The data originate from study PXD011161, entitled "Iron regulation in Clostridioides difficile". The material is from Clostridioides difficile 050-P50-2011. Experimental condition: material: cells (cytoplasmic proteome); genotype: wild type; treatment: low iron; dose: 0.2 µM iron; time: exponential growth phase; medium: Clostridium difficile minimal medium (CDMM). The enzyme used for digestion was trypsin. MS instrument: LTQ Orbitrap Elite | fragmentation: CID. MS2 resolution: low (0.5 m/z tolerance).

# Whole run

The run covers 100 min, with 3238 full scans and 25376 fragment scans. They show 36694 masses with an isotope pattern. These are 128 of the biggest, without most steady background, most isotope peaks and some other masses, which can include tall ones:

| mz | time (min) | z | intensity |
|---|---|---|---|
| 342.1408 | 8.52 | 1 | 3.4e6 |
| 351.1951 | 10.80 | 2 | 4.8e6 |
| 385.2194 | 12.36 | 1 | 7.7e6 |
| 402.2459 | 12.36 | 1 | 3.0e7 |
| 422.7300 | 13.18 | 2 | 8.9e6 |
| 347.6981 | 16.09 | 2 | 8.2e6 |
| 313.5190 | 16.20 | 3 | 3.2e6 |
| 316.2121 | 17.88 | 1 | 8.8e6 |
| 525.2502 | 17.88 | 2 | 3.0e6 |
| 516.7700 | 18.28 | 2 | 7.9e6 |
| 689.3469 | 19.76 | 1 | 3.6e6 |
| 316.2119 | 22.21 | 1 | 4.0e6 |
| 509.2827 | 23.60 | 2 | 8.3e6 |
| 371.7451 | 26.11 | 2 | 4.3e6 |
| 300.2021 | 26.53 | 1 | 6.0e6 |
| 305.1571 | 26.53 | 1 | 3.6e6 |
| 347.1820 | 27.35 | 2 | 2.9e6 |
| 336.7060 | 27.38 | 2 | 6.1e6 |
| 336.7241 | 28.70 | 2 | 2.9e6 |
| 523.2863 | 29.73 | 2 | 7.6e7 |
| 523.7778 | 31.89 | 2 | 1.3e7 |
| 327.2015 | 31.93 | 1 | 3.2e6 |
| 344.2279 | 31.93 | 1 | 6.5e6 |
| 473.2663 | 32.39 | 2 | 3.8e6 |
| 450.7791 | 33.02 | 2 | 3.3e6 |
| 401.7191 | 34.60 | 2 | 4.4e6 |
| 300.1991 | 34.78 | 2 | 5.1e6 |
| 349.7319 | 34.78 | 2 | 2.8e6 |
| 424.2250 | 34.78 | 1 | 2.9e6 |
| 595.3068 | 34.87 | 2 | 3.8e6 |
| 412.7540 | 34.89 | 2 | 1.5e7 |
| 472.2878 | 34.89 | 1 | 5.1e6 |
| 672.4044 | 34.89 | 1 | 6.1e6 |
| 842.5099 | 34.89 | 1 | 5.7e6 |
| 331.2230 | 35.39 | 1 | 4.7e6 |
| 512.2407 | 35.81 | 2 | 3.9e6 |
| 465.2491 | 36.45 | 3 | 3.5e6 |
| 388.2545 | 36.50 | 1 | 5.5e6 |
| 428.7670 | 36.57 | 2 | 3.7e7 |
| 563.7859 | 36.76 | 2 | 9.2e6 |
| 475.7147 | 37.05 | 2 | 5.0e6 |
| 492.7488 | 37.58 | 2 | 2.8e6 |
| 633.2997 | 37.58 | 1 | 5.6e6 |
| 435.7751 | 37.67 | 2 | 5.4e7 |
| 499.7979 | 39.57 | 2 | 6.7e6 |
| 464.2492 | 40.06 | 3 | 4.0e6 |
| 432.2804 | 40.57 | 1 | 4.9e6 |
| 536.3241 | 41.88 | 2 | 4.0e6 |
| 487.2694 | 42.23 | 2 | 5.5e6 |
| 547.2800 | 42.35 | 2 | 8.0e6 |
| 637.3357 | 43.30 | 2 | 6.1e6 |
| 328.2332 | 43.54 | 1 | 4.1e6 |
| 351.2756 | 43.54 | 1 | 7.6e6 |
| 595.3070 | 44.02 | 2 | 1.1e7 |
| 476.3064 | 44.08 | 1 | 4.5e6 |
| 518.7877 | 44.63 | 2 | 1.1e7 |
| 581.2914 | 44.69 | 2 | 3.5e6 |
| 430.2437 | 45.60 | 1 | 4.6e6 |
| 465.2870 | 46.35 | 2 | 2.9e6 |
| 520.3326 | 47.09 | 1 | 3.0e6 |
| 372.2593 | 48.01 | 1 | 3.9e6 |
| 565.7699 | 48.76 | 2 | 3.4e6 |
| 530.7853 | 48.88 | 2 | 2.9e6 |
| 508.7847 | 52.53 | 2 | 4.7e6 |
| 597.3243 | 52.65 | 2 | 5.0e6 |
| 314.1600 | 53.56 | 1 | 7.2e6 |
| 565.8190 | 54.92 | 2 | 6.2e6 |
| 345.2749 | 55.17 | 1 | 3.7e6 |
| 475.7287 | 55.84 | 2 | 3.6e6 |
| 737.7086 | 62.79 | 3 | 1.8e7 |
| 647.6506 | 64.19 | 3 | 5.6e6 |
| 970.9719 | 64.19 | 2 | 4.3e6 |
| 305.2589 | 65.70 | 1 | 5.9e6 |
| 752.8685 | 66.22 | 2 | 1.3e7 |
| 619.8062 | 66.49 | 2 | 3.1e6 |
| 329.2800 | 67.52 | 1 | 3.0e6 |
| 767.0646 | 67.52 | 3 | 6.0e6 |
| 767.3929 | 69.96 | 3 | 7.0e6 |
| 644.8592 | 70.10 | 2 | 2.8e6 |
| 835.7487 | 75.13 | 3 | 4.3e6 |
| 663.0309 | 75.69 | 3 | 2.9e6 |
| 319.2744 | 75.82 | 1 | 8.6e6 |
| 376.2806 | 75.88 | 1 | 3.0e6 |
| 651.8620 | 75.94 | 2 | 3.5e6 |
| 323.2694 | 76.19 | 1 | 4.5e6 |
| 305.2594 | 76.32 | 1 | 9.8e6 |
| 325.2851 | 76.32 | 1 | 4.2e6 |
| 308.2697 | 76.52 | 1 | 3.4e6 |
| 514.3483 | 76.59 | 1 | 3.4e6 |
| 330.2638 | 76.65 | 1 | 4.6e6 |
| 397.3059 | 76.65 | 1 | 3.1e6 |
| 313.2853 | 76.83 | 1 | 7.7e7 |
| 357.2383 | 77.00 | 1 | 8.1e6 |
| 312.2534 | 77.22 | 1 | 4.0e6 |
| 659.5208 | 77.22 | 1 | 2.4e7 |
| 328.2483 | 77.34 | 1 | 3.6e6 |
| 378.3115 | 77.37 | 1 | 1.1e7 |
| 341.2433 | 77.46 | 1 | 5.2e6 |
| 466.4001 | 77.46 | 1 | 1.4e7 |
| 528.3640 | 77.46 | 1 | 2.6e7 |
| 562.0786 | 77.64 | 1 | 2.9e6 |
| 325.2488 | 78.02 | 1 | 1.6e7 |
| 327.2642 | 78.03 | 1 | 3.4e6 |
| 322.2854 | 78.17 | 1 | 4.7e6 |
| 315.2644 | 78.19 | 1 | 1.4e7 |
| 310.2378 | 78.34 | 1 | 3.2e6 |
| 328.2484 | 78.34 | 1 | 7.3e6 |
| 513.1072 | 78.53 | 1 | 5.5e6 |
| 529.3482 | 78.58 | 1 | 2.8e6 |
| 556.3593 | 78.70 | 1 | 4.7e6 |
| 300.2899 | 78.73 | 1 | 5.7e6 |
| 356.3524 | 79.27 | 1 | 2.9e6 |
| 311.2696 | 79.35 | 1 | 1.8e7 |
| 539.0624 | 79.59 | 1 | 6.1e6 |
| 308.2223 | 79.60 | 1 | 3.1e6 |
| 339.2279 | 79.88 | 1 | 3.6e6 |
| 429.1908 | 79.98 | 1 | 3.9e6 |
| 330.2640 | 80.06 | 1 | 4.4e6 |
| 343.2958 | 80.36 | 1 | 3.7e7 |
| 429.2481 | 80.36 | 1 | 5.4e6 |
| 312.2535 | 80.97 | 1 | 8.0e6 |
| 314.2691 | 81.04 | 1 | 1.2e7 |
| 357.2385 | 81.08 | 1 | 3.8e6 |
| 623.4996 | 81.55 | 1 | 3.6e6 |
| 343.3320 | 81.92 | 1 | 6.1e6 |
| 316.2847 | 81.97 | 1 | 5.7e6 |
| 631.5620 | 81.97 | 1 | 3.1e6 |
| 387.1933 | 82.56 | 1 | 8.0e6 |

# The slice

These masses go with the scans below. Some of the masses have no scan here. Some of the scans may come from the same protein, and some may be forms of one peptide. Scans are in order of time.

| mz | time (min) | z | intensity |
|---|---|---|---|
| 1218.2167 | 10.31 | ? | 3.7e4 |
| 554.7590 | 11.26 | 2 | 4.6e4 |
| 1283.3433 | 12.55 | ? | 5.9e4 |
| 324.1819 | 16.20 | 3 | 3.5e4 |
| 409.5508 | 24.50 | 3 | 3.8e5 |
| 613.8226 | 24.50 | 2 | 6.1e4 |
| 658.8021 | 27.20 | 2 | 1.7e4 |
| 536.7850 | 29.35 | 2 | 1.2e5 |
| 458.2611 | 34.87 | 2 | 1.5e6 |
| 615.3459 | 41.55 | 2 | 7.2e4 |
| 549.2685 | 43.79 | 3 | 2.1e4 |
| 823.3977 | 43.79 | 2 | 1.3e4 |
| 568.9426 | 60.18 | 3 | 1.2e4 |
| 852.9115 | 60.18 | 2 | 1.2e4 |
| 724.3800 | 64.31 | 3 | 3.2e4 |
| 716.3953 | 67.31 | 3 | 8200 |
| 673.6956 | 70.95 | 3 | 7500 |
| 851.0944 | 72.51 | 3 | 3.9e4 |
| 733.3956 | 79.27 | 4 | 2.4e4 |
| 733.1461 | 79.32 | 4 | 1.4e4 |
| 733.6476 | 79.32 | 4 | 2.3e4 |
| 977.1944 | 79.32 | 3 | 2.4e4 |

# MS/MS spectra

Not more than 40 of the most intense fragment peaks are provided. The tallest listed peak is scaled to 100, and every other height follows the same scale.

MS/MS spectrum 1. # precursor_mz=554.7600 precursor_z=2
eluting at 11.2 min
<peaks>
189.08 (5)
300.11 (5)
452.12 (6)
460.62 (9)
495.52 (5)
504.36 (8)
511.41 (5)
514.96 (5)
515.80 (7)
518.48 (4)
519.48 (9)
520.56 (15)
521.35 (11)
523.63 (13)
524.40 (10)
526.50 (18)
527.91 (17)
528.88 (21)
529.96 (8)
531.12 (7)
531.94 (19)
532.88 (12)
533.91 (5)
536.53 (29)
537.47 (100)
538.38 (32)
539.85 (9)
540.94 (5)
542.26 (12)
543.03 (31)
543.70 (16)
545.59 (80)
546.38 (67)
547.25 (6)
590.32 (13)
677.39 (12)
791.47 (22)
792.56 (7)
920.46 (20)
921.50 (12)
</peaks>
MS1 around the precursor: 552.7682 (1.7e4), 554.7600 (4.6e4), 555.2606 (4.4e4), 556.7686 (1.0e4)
Assignment: TSENSNN(+0.98)TIK
Confidence: toss-up
Also possible: TSENSN(+0.98)NTIK, toss-up
Localization is not certain.
Ions assigned, taking the likeliest candidate:
590.32	y5
677.39	y6
791.47	y7
920.46	y8
504.36	y9 2+
189.08	b2
300.11	b3-H2O
545.59	prec-H2O 2+
792.56	y7 iso1
921.50	y8 iso1

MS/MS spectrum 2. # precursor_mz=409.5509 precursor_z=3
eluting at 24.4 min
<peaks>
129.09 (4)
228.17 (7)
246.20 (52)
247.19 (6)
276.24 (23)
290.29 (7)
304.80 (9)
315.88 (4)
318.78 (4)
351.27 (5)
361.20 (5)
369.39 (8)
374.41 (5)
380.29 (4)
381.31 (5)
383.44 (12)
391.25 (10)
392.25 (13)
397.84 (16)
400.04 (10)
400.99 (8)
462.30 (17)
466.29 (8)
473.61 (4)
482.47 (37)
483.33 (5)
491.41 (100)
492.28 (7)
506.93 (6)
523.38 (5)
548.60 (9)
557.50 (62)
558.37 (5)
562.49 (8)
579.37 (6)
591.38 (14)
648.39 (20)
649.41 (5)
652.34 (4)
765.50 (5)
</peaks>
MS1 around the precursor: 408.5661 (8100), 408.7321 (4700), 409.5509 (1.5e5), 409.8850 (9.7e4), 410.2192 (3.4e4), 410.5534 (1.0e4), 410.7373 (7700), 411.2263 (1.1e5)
Assignment: ITHNLGETDVK
Confidence: near certain
Ions assigned:
246.20	y2
361.20	y3
462.30	y4
591.38	y5
648.39	y6
381.31	y7 2+
506.93	y9 2+
557.50	y10 2+
466.29	b4
579.37	b5
290.29	b5 2+
318.78	b6 2+
765.50	b7
383.44	b7 2+
491.41	b9 2+
129.09	y1-H2O
228.17	y2-H2O
482.47	b9-H2O 2+
649.41	y6 iso1

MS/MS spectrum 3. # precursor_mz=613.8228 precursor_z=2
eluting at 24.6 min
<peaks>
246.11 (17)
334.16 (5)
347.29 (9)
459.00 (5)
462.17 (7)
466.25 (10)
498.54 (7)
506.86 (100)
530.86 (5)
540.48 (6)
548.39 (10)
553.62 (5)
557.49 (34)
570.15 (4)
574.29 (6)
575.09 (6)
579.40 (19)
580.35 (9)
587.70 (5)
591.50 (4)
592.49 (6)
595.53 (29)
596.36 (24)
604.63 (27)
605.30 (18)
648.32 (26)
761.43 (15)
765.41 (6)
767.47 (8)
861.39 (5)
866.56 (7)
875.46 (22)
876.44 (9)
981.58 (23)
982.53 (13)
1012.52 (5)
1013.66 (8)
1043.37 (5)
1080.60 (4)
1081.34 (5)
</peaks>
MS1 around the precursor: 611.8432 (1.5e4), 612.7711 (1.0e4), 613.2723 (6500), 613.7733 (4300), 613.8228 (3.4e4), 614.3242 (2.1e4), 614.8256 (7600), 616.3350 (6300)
Same neutral mass as scan 2, at another charge and at about the same time. The peaks in common include that scan's b5, b7, y2, y4, y5, y6, y9 2+ and y10 2+.
Assignment: ITHNLGETDVK
Confidence: near certain
Ions assigned:
246.11	y2
462.17	y4
591.50	y5
648.32	y6
761.43	y7
875.46	y8
1012.52	y9
506.86	y9 2+
557.49	y10 2+
466.25	b4
579.40	b5
765.41	b7
866.56	b8
981.58	b9
1080.60	b10
574.29	y5-NH3
548.39	y10-H2O 2+
334.16	b3-H2O
604.63	prec-H2O 2+
580.35	b5 iso1
876.44	y8 iso1
982.53	b9 iso1

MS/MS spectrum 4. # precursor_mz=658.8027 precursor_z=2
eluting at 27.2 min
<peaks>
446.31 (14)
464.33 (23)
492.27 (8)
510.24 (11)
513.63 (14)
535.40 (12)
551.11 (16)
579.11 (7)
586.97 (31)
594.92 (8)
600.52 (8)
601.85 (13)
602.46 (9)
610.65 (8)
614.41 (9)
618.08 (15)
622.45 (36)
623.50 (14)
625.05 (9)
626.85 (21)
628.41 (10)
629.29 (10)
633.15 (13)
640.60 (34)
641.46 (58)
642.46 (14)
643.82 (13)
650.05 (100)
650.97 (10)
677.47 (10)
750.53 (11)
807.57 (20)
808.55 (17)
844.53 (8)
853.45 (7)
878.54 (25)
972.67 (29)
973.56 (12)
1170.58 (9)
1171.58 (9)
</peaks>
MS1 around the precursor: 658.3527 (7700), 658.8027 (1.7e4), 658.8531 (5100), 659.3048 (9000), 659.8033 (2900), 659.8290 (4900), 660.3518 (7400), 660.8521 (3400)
Assignment: GSFM(+15.99)AGQSAAM(+15.99)VK
Confidence: near certain
Ions assigned:
464.33	y4
535.40	y5
622.45	y6
750.53	y7
807.57	y8
878.54	y9
513.63	y10 2+
586.97	y11 2+
510.24	b5
853.45	b9
1170.58	b12
446.31	y4-H2O
492.27	b5-H2O
650.05	prec-H2O 2+
623.50	y6 iso1

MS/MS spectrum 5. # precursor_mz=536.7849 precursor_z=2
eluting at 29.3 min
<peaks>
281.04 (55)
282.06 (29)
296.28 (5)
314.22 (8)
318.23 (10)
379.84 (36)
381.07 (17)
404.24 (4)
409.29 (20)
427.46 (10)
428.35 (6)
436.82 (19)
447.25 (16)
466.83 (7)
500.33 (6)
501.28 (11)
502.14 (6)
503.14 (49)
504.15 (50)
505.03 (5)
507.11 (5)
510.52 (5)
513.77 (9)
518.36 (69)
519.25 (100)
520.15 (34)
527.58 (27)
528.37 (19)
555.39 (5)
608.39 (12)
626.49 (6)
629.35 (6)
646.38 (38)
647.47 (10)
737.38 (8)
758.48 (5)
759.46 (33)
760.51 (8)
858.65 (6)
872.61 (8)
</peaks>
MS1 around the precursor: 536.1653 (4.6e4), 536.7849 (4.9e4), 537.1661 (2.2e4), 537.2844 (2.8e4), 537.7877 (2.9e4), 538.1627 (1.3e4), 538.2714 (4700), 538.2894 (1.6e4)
Assignment: EAILQAEGNK
Confidence: near certain
Ions assigned:
318.23	y3
447.25	y4
518.36	y5
646.38	y6
759.46	y7
872.61	y8
436.82	y8 2+
314.22	b3
427.46	b4
555.39	b5
626.49	b6
500.33	y5-H2O
501.28	y5-NH3
629.35	y6-NH3
296.28	b3-H2O
409.29	b4-H2O
608.39	b6-H2O
737.38	b7-H2O
647.47	y6 iso1
760.51	y7 iso1

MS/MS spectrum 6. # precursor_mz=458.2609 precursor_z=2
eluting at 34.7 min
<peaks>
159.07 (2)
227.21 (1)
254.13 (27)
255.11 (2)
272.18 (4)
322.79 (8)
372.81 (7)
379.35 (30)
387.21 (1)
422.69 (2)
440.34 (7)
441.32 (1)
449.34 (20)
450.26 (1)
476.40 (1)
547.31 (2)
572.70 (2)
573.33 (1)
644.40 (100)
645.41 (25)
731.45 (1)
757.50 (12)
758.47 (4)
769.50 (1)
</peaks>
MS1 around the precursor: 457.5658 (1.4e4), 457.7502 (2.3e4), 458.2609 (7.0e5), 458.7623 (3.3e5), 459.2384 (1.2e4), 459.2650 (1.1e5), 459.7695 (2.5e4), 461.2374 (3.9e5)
Assignment: ASLPASLEK
Confidence: near certain
Ions assigned:
644.40	y6
322.79	y6 2+
757.50	y7
379.35	y7 2+
159.07	b2
272.18	b3
440.34	b5
254.13	b3-H2O
449.34	prec-H2O 2+
441.32	b5 iso1
645.41	y6 iso1
758.47	y7 iso1

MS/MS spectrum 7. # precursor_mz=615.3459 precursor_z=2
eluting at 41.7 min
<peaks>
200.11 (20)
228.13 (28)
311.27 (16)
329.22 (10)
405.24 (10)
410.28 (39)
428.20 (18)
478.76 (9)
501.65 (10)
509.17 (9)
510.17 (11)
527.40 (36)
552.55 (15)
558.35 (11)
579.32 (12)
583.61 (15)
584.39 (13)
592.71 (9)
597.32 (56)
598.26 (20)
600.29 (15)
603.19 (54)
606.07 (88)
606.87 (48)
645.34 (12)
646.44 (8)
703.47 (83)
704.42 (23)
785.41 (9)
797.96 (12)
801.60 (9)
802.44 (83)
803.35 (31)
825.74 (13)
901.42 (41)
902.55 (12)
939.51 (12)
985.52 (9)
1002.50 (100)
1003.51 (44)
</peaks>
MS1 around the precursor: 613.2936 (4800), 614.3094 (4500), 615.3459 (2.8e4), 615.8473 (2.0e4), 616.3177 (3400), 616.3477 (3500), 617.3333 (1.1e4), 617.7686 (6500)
Assignment: NITVVGQLNSGK
Confidence: near certain
Ions assigned:
405.24	y4
703.47	y7
802.44	y8
901.42	y9
1002.50	y10
558.35	y11 2+
228.13	b2
329.22	b3
428.20	b4
527.40	b5
939.51	b9
785.41	y8-NH3
985.52	y10-NH3
311.27	b3-H2O
410.28	b4-H2O
509.17	b5-H2O
510.17	b5-NH3
200.11	a2
606.07	prec-H2O 2+
704.42	y7 iso1
803.35	y8 iso1
902.55	y9 iso1
1003.51	y10 iso1

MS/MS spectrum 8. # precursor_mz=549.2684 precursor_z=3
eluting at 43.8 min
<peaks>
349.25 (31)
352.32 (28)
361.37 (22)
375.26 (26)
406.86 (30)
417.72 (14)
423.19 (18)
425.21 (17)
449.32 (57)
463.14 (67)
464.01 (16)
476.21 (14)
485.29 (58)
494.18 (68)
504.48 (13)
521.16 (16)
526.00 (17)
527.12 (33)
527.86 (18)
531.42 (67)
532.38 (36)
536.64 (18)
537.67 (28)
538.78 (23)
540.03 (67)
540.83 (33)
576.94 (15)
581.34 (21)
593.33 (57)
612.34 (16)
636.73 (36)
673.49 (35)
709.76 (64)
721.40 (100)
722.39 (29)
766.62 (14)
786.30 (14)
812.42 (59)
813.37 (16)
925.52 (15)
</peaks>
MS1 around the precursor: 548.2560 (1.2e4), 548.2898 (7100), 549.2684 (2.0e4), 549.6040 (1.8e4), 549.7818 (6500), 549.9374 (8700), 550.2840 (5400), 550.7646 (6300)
Assignment: NIM(+15.99)PPQDIQVAM(+15.99)EK
Confidence: near certain
Ions assigned:
423.19	y3
494.18	y4
593.33	y5
721.40	y6
361.37	y6 2+
417.72	y7 2+
636.73	y11 2+
709.76	y12 2+
766.62	y13 2+
375.26	b3
812.42	b7
406.86	b7 2+
925.52	b8
463.14	b8 2+
527.12	b9 2+
576.94	b10 2+
612.34	b11 2+
476.21	y4-H2O
722.39	y6 iso1
813.37	b7 iso1

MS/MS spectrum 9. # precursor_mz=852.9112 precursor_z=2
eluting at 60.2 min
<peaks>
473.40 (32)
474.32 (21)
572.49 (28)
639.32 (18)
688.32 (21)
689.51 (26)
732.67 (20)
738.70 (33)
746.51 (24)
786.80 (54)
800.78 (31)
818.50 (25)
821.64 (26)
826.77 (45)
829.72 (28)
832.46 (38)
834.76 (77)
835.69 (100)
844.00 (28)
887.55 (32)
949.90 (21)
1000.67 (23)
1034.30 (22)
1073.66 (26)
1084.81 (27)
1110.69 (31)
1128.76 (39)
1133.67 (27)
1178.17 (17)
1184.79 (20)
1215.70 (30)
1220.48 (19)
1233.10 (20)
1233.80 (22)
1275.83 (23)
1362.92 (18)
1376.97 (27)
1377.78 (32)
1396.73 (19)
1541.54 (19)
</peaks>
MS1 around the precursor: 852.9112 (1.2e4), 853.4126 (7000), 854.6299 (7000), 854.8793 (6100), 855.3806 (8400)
Assignment: DNVTM(+15.99)QIDTVVYYK
Confidence: near certain
Ions assigned:
473.40	y3
572.49	y4
887.55	y7
1000.67	y8
1128.76	y9
1275.83	y10
1376.97	y11
738.70	y12 2+
818.50	b7
1133.67	b10
688.32	b6-NH3
1215.70	b11-NH3
1377.78	b12-H2O
844.00	prec-H2O 2+

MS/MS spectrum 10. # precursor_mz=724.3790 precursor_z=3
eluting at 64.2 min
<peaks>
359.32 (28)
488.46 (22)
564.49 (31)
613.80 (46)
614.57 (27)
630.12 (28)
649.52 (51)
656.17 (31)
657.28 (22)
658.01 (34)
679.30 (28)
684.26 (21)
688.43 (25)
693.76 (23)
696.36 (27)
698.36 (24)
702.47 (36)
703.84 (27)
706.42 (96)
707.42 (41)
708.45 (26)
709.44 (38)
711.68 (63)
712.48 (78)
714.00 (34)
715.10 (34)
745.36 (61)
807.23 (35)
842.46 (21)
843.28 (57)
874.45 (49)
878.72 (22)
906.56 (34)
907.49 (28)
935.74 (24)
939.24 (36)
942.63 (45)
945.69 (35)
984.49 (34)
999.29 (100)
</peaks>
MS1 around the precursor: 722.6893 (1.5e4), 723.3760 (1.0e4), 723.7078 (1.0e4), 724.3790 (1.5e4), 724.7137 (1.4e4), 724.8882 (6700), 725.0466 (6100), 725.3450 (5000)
Assignment: VAEGEKESAILVAEGEAEAIR
Confidence: near certain
Ions assigned:
359.32	y3
488.46	y4
688.43	y6
745.36	y7
874.45	y8
945.69	y9
564.49	b11 2+
613.80	b12 2+
649.52	b13 2+
714.00	b14 2+
807.23	b16 2+
842.46	b17 2+
942.63	b19 2+
999.29	b20 2+

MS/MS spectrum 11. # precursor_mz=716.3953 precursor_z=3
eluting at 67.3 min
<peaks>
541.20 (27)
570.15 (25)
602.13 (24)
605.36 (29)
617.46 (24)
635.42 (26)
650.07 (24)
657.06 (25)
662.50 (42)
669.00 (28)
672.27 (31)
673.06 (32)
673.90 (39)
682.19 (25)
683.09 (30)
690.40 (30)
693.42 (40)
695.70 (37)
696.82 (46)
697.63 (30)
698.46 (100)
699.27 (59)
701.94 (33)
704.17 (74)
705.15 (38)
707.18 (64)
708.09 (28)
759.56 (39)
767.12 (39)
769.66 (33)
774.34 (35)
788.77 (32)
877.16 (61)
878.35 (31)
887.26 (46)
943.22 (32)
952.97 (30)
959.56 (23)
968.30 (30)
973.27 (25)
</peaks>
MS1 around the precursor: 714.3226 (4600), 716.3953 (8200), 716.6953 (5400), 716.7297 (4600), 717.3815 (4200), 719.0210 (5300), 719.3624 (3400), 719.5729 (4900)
Assignment: KGTLIAEPTGLGANIYASVSGK
Confidence: very likely
Ions assigned:
541.20	b11 2+
570.15	b12 2+
605.36	b13 2+
662.50	b14 2+

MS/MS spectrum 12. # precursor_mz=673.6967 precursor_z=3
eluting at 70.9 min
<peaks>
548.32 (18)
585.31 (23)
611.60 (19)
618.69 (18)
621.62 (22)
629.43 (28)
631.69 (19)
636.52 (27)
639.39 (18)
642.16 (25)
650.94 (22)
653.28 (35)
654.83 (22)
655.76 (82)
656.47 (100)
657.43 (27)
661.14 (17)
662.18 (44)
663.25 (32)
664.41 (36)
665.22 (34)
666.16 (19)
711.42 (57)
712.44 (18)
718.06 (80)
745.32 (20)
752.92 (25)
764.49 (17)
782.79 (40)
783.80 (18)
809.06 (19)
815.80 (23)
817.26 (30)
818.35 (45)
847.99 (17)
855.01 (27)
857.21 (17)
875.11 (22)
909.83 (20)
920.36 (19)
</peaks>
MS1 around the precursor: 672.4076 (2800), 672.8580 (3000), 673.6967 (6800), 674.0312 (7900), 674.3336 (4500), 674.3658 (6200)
Assignment: GTLIAEPTGLGANIYASVSGK
Confidence: very likely
Ions assigned:
548.32	y6
711.42	y7
718.06	y15 2+
782.79	y16 2+
818.35	y17 2+
585.31	b6
654.83	b14 2+
664.41	b7-H2O
712.44	y7 iso1

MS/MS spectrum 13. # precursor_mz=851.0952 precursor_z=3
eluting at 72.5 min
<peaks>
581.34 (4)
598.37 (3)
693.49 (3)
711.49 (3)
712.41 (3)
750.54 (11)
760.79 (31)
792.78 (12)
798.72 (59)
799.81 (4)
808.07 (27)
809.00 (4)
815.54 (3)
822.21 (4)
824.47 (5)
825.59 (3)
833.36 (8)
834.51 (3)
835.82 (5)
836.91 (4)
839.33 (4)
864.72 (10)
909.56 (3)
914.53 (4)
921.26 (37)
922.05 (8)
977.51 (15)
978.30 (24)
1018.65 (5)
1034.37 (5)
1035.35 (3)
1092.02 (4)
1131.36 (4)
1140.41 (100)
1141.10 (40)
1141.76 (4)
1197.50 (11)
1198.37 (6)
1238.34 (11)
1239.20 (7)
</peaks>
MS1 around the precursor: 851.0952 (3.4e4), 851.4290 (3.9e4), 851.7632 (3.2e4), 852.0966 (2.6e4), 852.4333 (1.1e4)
Assignment: SANPDLIIIN(+0.98)GRQEDFYEQLSK
Confidence: very likely
Ions assigned:
914.53	y7
750.54	y12 2+
808.07	y13 2+
864.72	y14 2+
921.26	y15 2+
977.51	y16 2+
1140.41	y19 2+
760.79	y19 3+
1197.50	y20 2+
798.72	y20 3+
598.37	b6
711.49	b7
824.47	b8
581.34	b6-NH3
792.78	y20-H2O 3+ or y20-NH3 3+
825.59	b8 iso1

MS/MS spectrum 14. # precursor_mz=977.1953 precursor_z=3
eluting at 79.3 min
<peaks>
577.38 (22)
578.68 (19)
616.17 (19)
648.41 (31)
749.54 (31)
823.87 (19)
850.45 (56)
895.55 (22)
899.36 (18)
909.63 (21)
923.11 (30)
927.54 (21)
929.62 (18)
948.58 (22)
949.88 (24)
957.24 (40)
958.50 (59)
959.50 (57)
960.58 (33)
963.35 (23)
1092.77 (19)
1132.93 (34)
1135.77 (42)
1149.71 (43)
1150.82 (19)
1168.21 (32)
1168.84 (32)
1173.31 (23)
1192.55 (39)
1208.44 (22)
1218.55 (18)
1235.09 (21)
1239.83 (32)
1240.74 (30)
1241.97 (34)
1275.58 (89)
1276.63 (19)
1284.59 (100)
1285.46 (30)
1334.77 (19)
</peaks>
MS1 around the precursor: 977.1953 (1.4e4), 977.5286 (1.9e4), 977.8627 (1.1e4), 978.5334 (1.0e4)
Assignment: ISNDVIATIAGLAALEVEGIETTATLTDK
Confidence: very likely
Ions assigned:
577.38	y5
648.41	y6
749.54	y7
850.45	y8
1092.77	y10
1149.71	y11
927.54	b9
1168.84	b12
1239.83	b13
1284.59	b26 2+
1334.77	b27 2+
909.63	b9-H2O
1132.93	b23-H2O 2+
1168.21	b24-H2O 2+
1150.82	y11 iso1
1240.74	b13 iso1

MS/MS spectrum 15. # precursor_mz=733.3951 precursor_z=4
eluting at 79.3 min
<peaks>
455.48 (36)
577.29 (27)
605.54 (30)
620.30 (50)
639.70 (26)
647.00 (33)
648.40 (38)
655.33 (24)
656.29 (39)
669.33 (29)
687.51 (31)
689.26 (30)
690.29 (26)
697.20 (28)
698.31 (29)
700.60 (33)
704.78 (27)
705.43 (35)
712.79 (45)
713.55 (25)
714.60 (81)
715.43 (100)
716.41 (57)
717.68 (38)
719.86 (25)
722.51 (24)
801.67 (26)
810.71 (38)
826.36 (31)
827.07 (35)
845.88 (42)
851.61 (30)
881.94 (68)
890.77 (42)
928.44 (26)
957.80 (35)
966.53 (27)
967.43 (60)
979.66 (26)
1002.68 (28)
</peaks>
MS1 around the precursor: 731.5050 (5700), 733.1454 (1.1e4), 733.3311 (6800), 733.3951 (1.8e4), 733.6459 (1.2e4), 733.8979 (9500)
Assignment: ISNDVIATIAGLAALEVEGIETTATLTDK via the M+1 peak
Confidence: likely
Also possible: ISN(+0.98)DVIATIAGLAALEVEGIETTATLTDK, long shot
The 1 Da shift has two readings: isotope or deamidation.
Ions assigned, taking the likeliest candidate:
577.29	y5
648.40	y6
979.66	y9
689.26	y13 2+
810.71	y15 2+
845.88	y16 2+
966.53	y19 2+
656.29	b14 2+
712.79	b15 2+
826.36	b17 2+
801.67	y15-H2O 2+
647.00	b14-H2O 2+
881.94	y17 2+ or b18-H2O 2+

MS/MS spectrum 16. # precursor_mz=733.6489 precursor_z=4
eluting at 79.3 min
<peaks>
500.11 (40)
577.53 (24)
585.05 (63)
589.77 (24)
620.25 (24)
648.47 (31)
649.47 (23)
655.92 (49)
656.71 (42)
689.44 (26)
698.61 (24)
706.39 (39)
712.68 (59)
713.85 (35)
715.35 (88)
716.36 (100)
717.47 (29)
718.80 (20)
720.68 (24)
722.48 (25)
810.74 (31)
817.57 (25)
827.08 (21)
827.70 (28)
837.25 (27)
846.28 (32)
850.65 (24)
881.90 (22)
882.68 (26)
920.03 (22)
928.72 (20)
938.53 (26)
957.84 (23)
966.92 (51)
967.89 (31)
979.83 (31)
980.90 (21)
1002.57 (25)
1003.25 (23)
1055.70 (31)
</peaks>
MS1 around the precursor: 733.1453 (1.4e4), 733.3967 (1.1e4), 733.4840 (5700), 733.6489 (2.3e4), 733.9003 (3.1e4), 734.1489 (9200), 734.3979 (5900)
Assignment: ISNDVIATIAGLAALEVEGIETTATLTDK via the M+2 peak
Confidence: very likely
Ions assigned:
577.53	y5
648.47	y6
850.65	y8
979.83	y9
810.74	y15 2+
846.28	y16 2+
881.90	y17 2+
966.92	y19 2+
1055.70	b11
655.92	b14 2+
712.68	b15 2+
837.25	y16-H2O 2+
980.90	y9 iso1

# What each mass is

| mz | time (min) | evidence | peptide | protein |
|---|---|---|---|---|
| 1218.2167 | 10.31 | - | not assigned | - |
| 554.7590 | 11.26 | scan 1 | TSENSNN(+0.98)TIK (site uncertain) | ABC-type transport system, iron-family extracellular substrate-binding protein (Q186K4) |
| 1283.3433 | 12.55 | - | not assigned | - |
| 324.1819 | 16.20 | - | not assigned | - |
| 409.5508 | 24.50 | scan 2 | ITHNLGETDVK | ABC-type transport system, iron-family extracellular substrate-binding protein (Q186K4) |
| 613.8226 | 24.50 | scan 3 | ITHNLGETDVK | ABC-type transport system, iron-family extracellular substrate-binding protein (Q186K4) |
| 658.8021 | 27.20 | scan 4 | GSFM(+15.99)AGQSAAM(+15.99)VK | fabK |
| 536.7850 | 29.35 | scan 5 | EAILQAEGNK | Band 7 domain-containing protein (A0A069AU23) |
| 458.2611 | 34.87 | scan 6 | ASLPASLEK | ABC-type transport system, iron-family extracellular substrate-binding protein (Q186K4) |
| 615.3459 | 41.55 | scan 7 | NITVVGQLNSGK | prdC |
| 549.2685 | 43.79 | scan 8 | NIM(+15.99)PPQDIQVAM(+15.99)EK | Band 7 domain-containing protein (A0A069AU23) |
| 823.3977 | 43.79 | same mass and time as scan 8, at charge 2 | NIM(+15.99)PPQDIQVAM(+15.99)EK | Band 7 domain-containing protein (A0A069AU23) |
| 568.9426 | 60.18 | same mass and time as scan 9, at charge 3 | DNVTM(+15.99)QIDTVVYYK | Band 7 domain-containing protein (A0A069AU23) |
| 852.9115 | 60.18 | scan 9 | DNVTM(+15.99)QIDTVVYYK | Band 7 domain-containing protein (A0A069AU23) |
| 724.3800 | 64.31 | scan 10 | VAEGEKESAILVAEGEAEAIR | Band 7 domain-containing protein (A0A069AU23) |
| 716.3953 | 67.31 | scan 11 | KGTLIAEPTGLGANIYASVSGK | prdC |
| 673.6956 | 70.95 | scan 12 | GTLIAEPTGLGANIYASVSGK | prdC |
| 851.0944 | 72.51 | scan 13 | SANPDLIIIN(+0.98)GRQEDFYEQLSK | ABC-type transport system, iron-family extracellular substrate-binding protein (Q186K4) |
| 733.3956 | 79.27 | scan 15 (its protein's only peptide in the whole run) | ISNDVIATIAGLAALEVEGIETTATLTDK via the M+1 peak (uncertain) | asp (rests on one peptide) |
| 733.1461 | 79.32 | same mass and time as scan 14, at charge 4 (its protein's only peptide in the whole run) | ISNDVIATIAGLAALEVEGIETTATLTDK | asp (rests on one peptide) |
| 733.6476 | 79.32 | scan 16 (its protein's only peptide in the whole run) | ISNDVIATIAGLAALEVEGIETTATLTDK via the M+2 peak | asp (rests on one peptide) |
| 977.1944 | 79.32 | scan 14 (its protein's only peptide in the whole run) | ISNDVIATIAGLAALEVEGIETTATLTDK | asp (rests on one peptide) |

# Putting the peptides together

- Scans 1, 2, 3, 6 and 13: 4 peptides of ABC-type transport system, iron-family extracellular substrate-binding protein (CD630_16500, Q186K4). These scans cover residues 32-52, 84-92 and 114-135 of its 321 residues.
- Scans 5, 8, 9 and 10: 4 peptides of Band 7 domain-containing protein (BN1095_630004, A0A069AU23). These scans cover residues 80-93, 164-177, 187-196 and 224-244 of its 347 residues.
- Scans 7, 11 and 12: 3 peptides of Electron transfer protein (prdC, A0AAX3H034). These scans cover residues 29-50 and 239-250 of its 437 residues.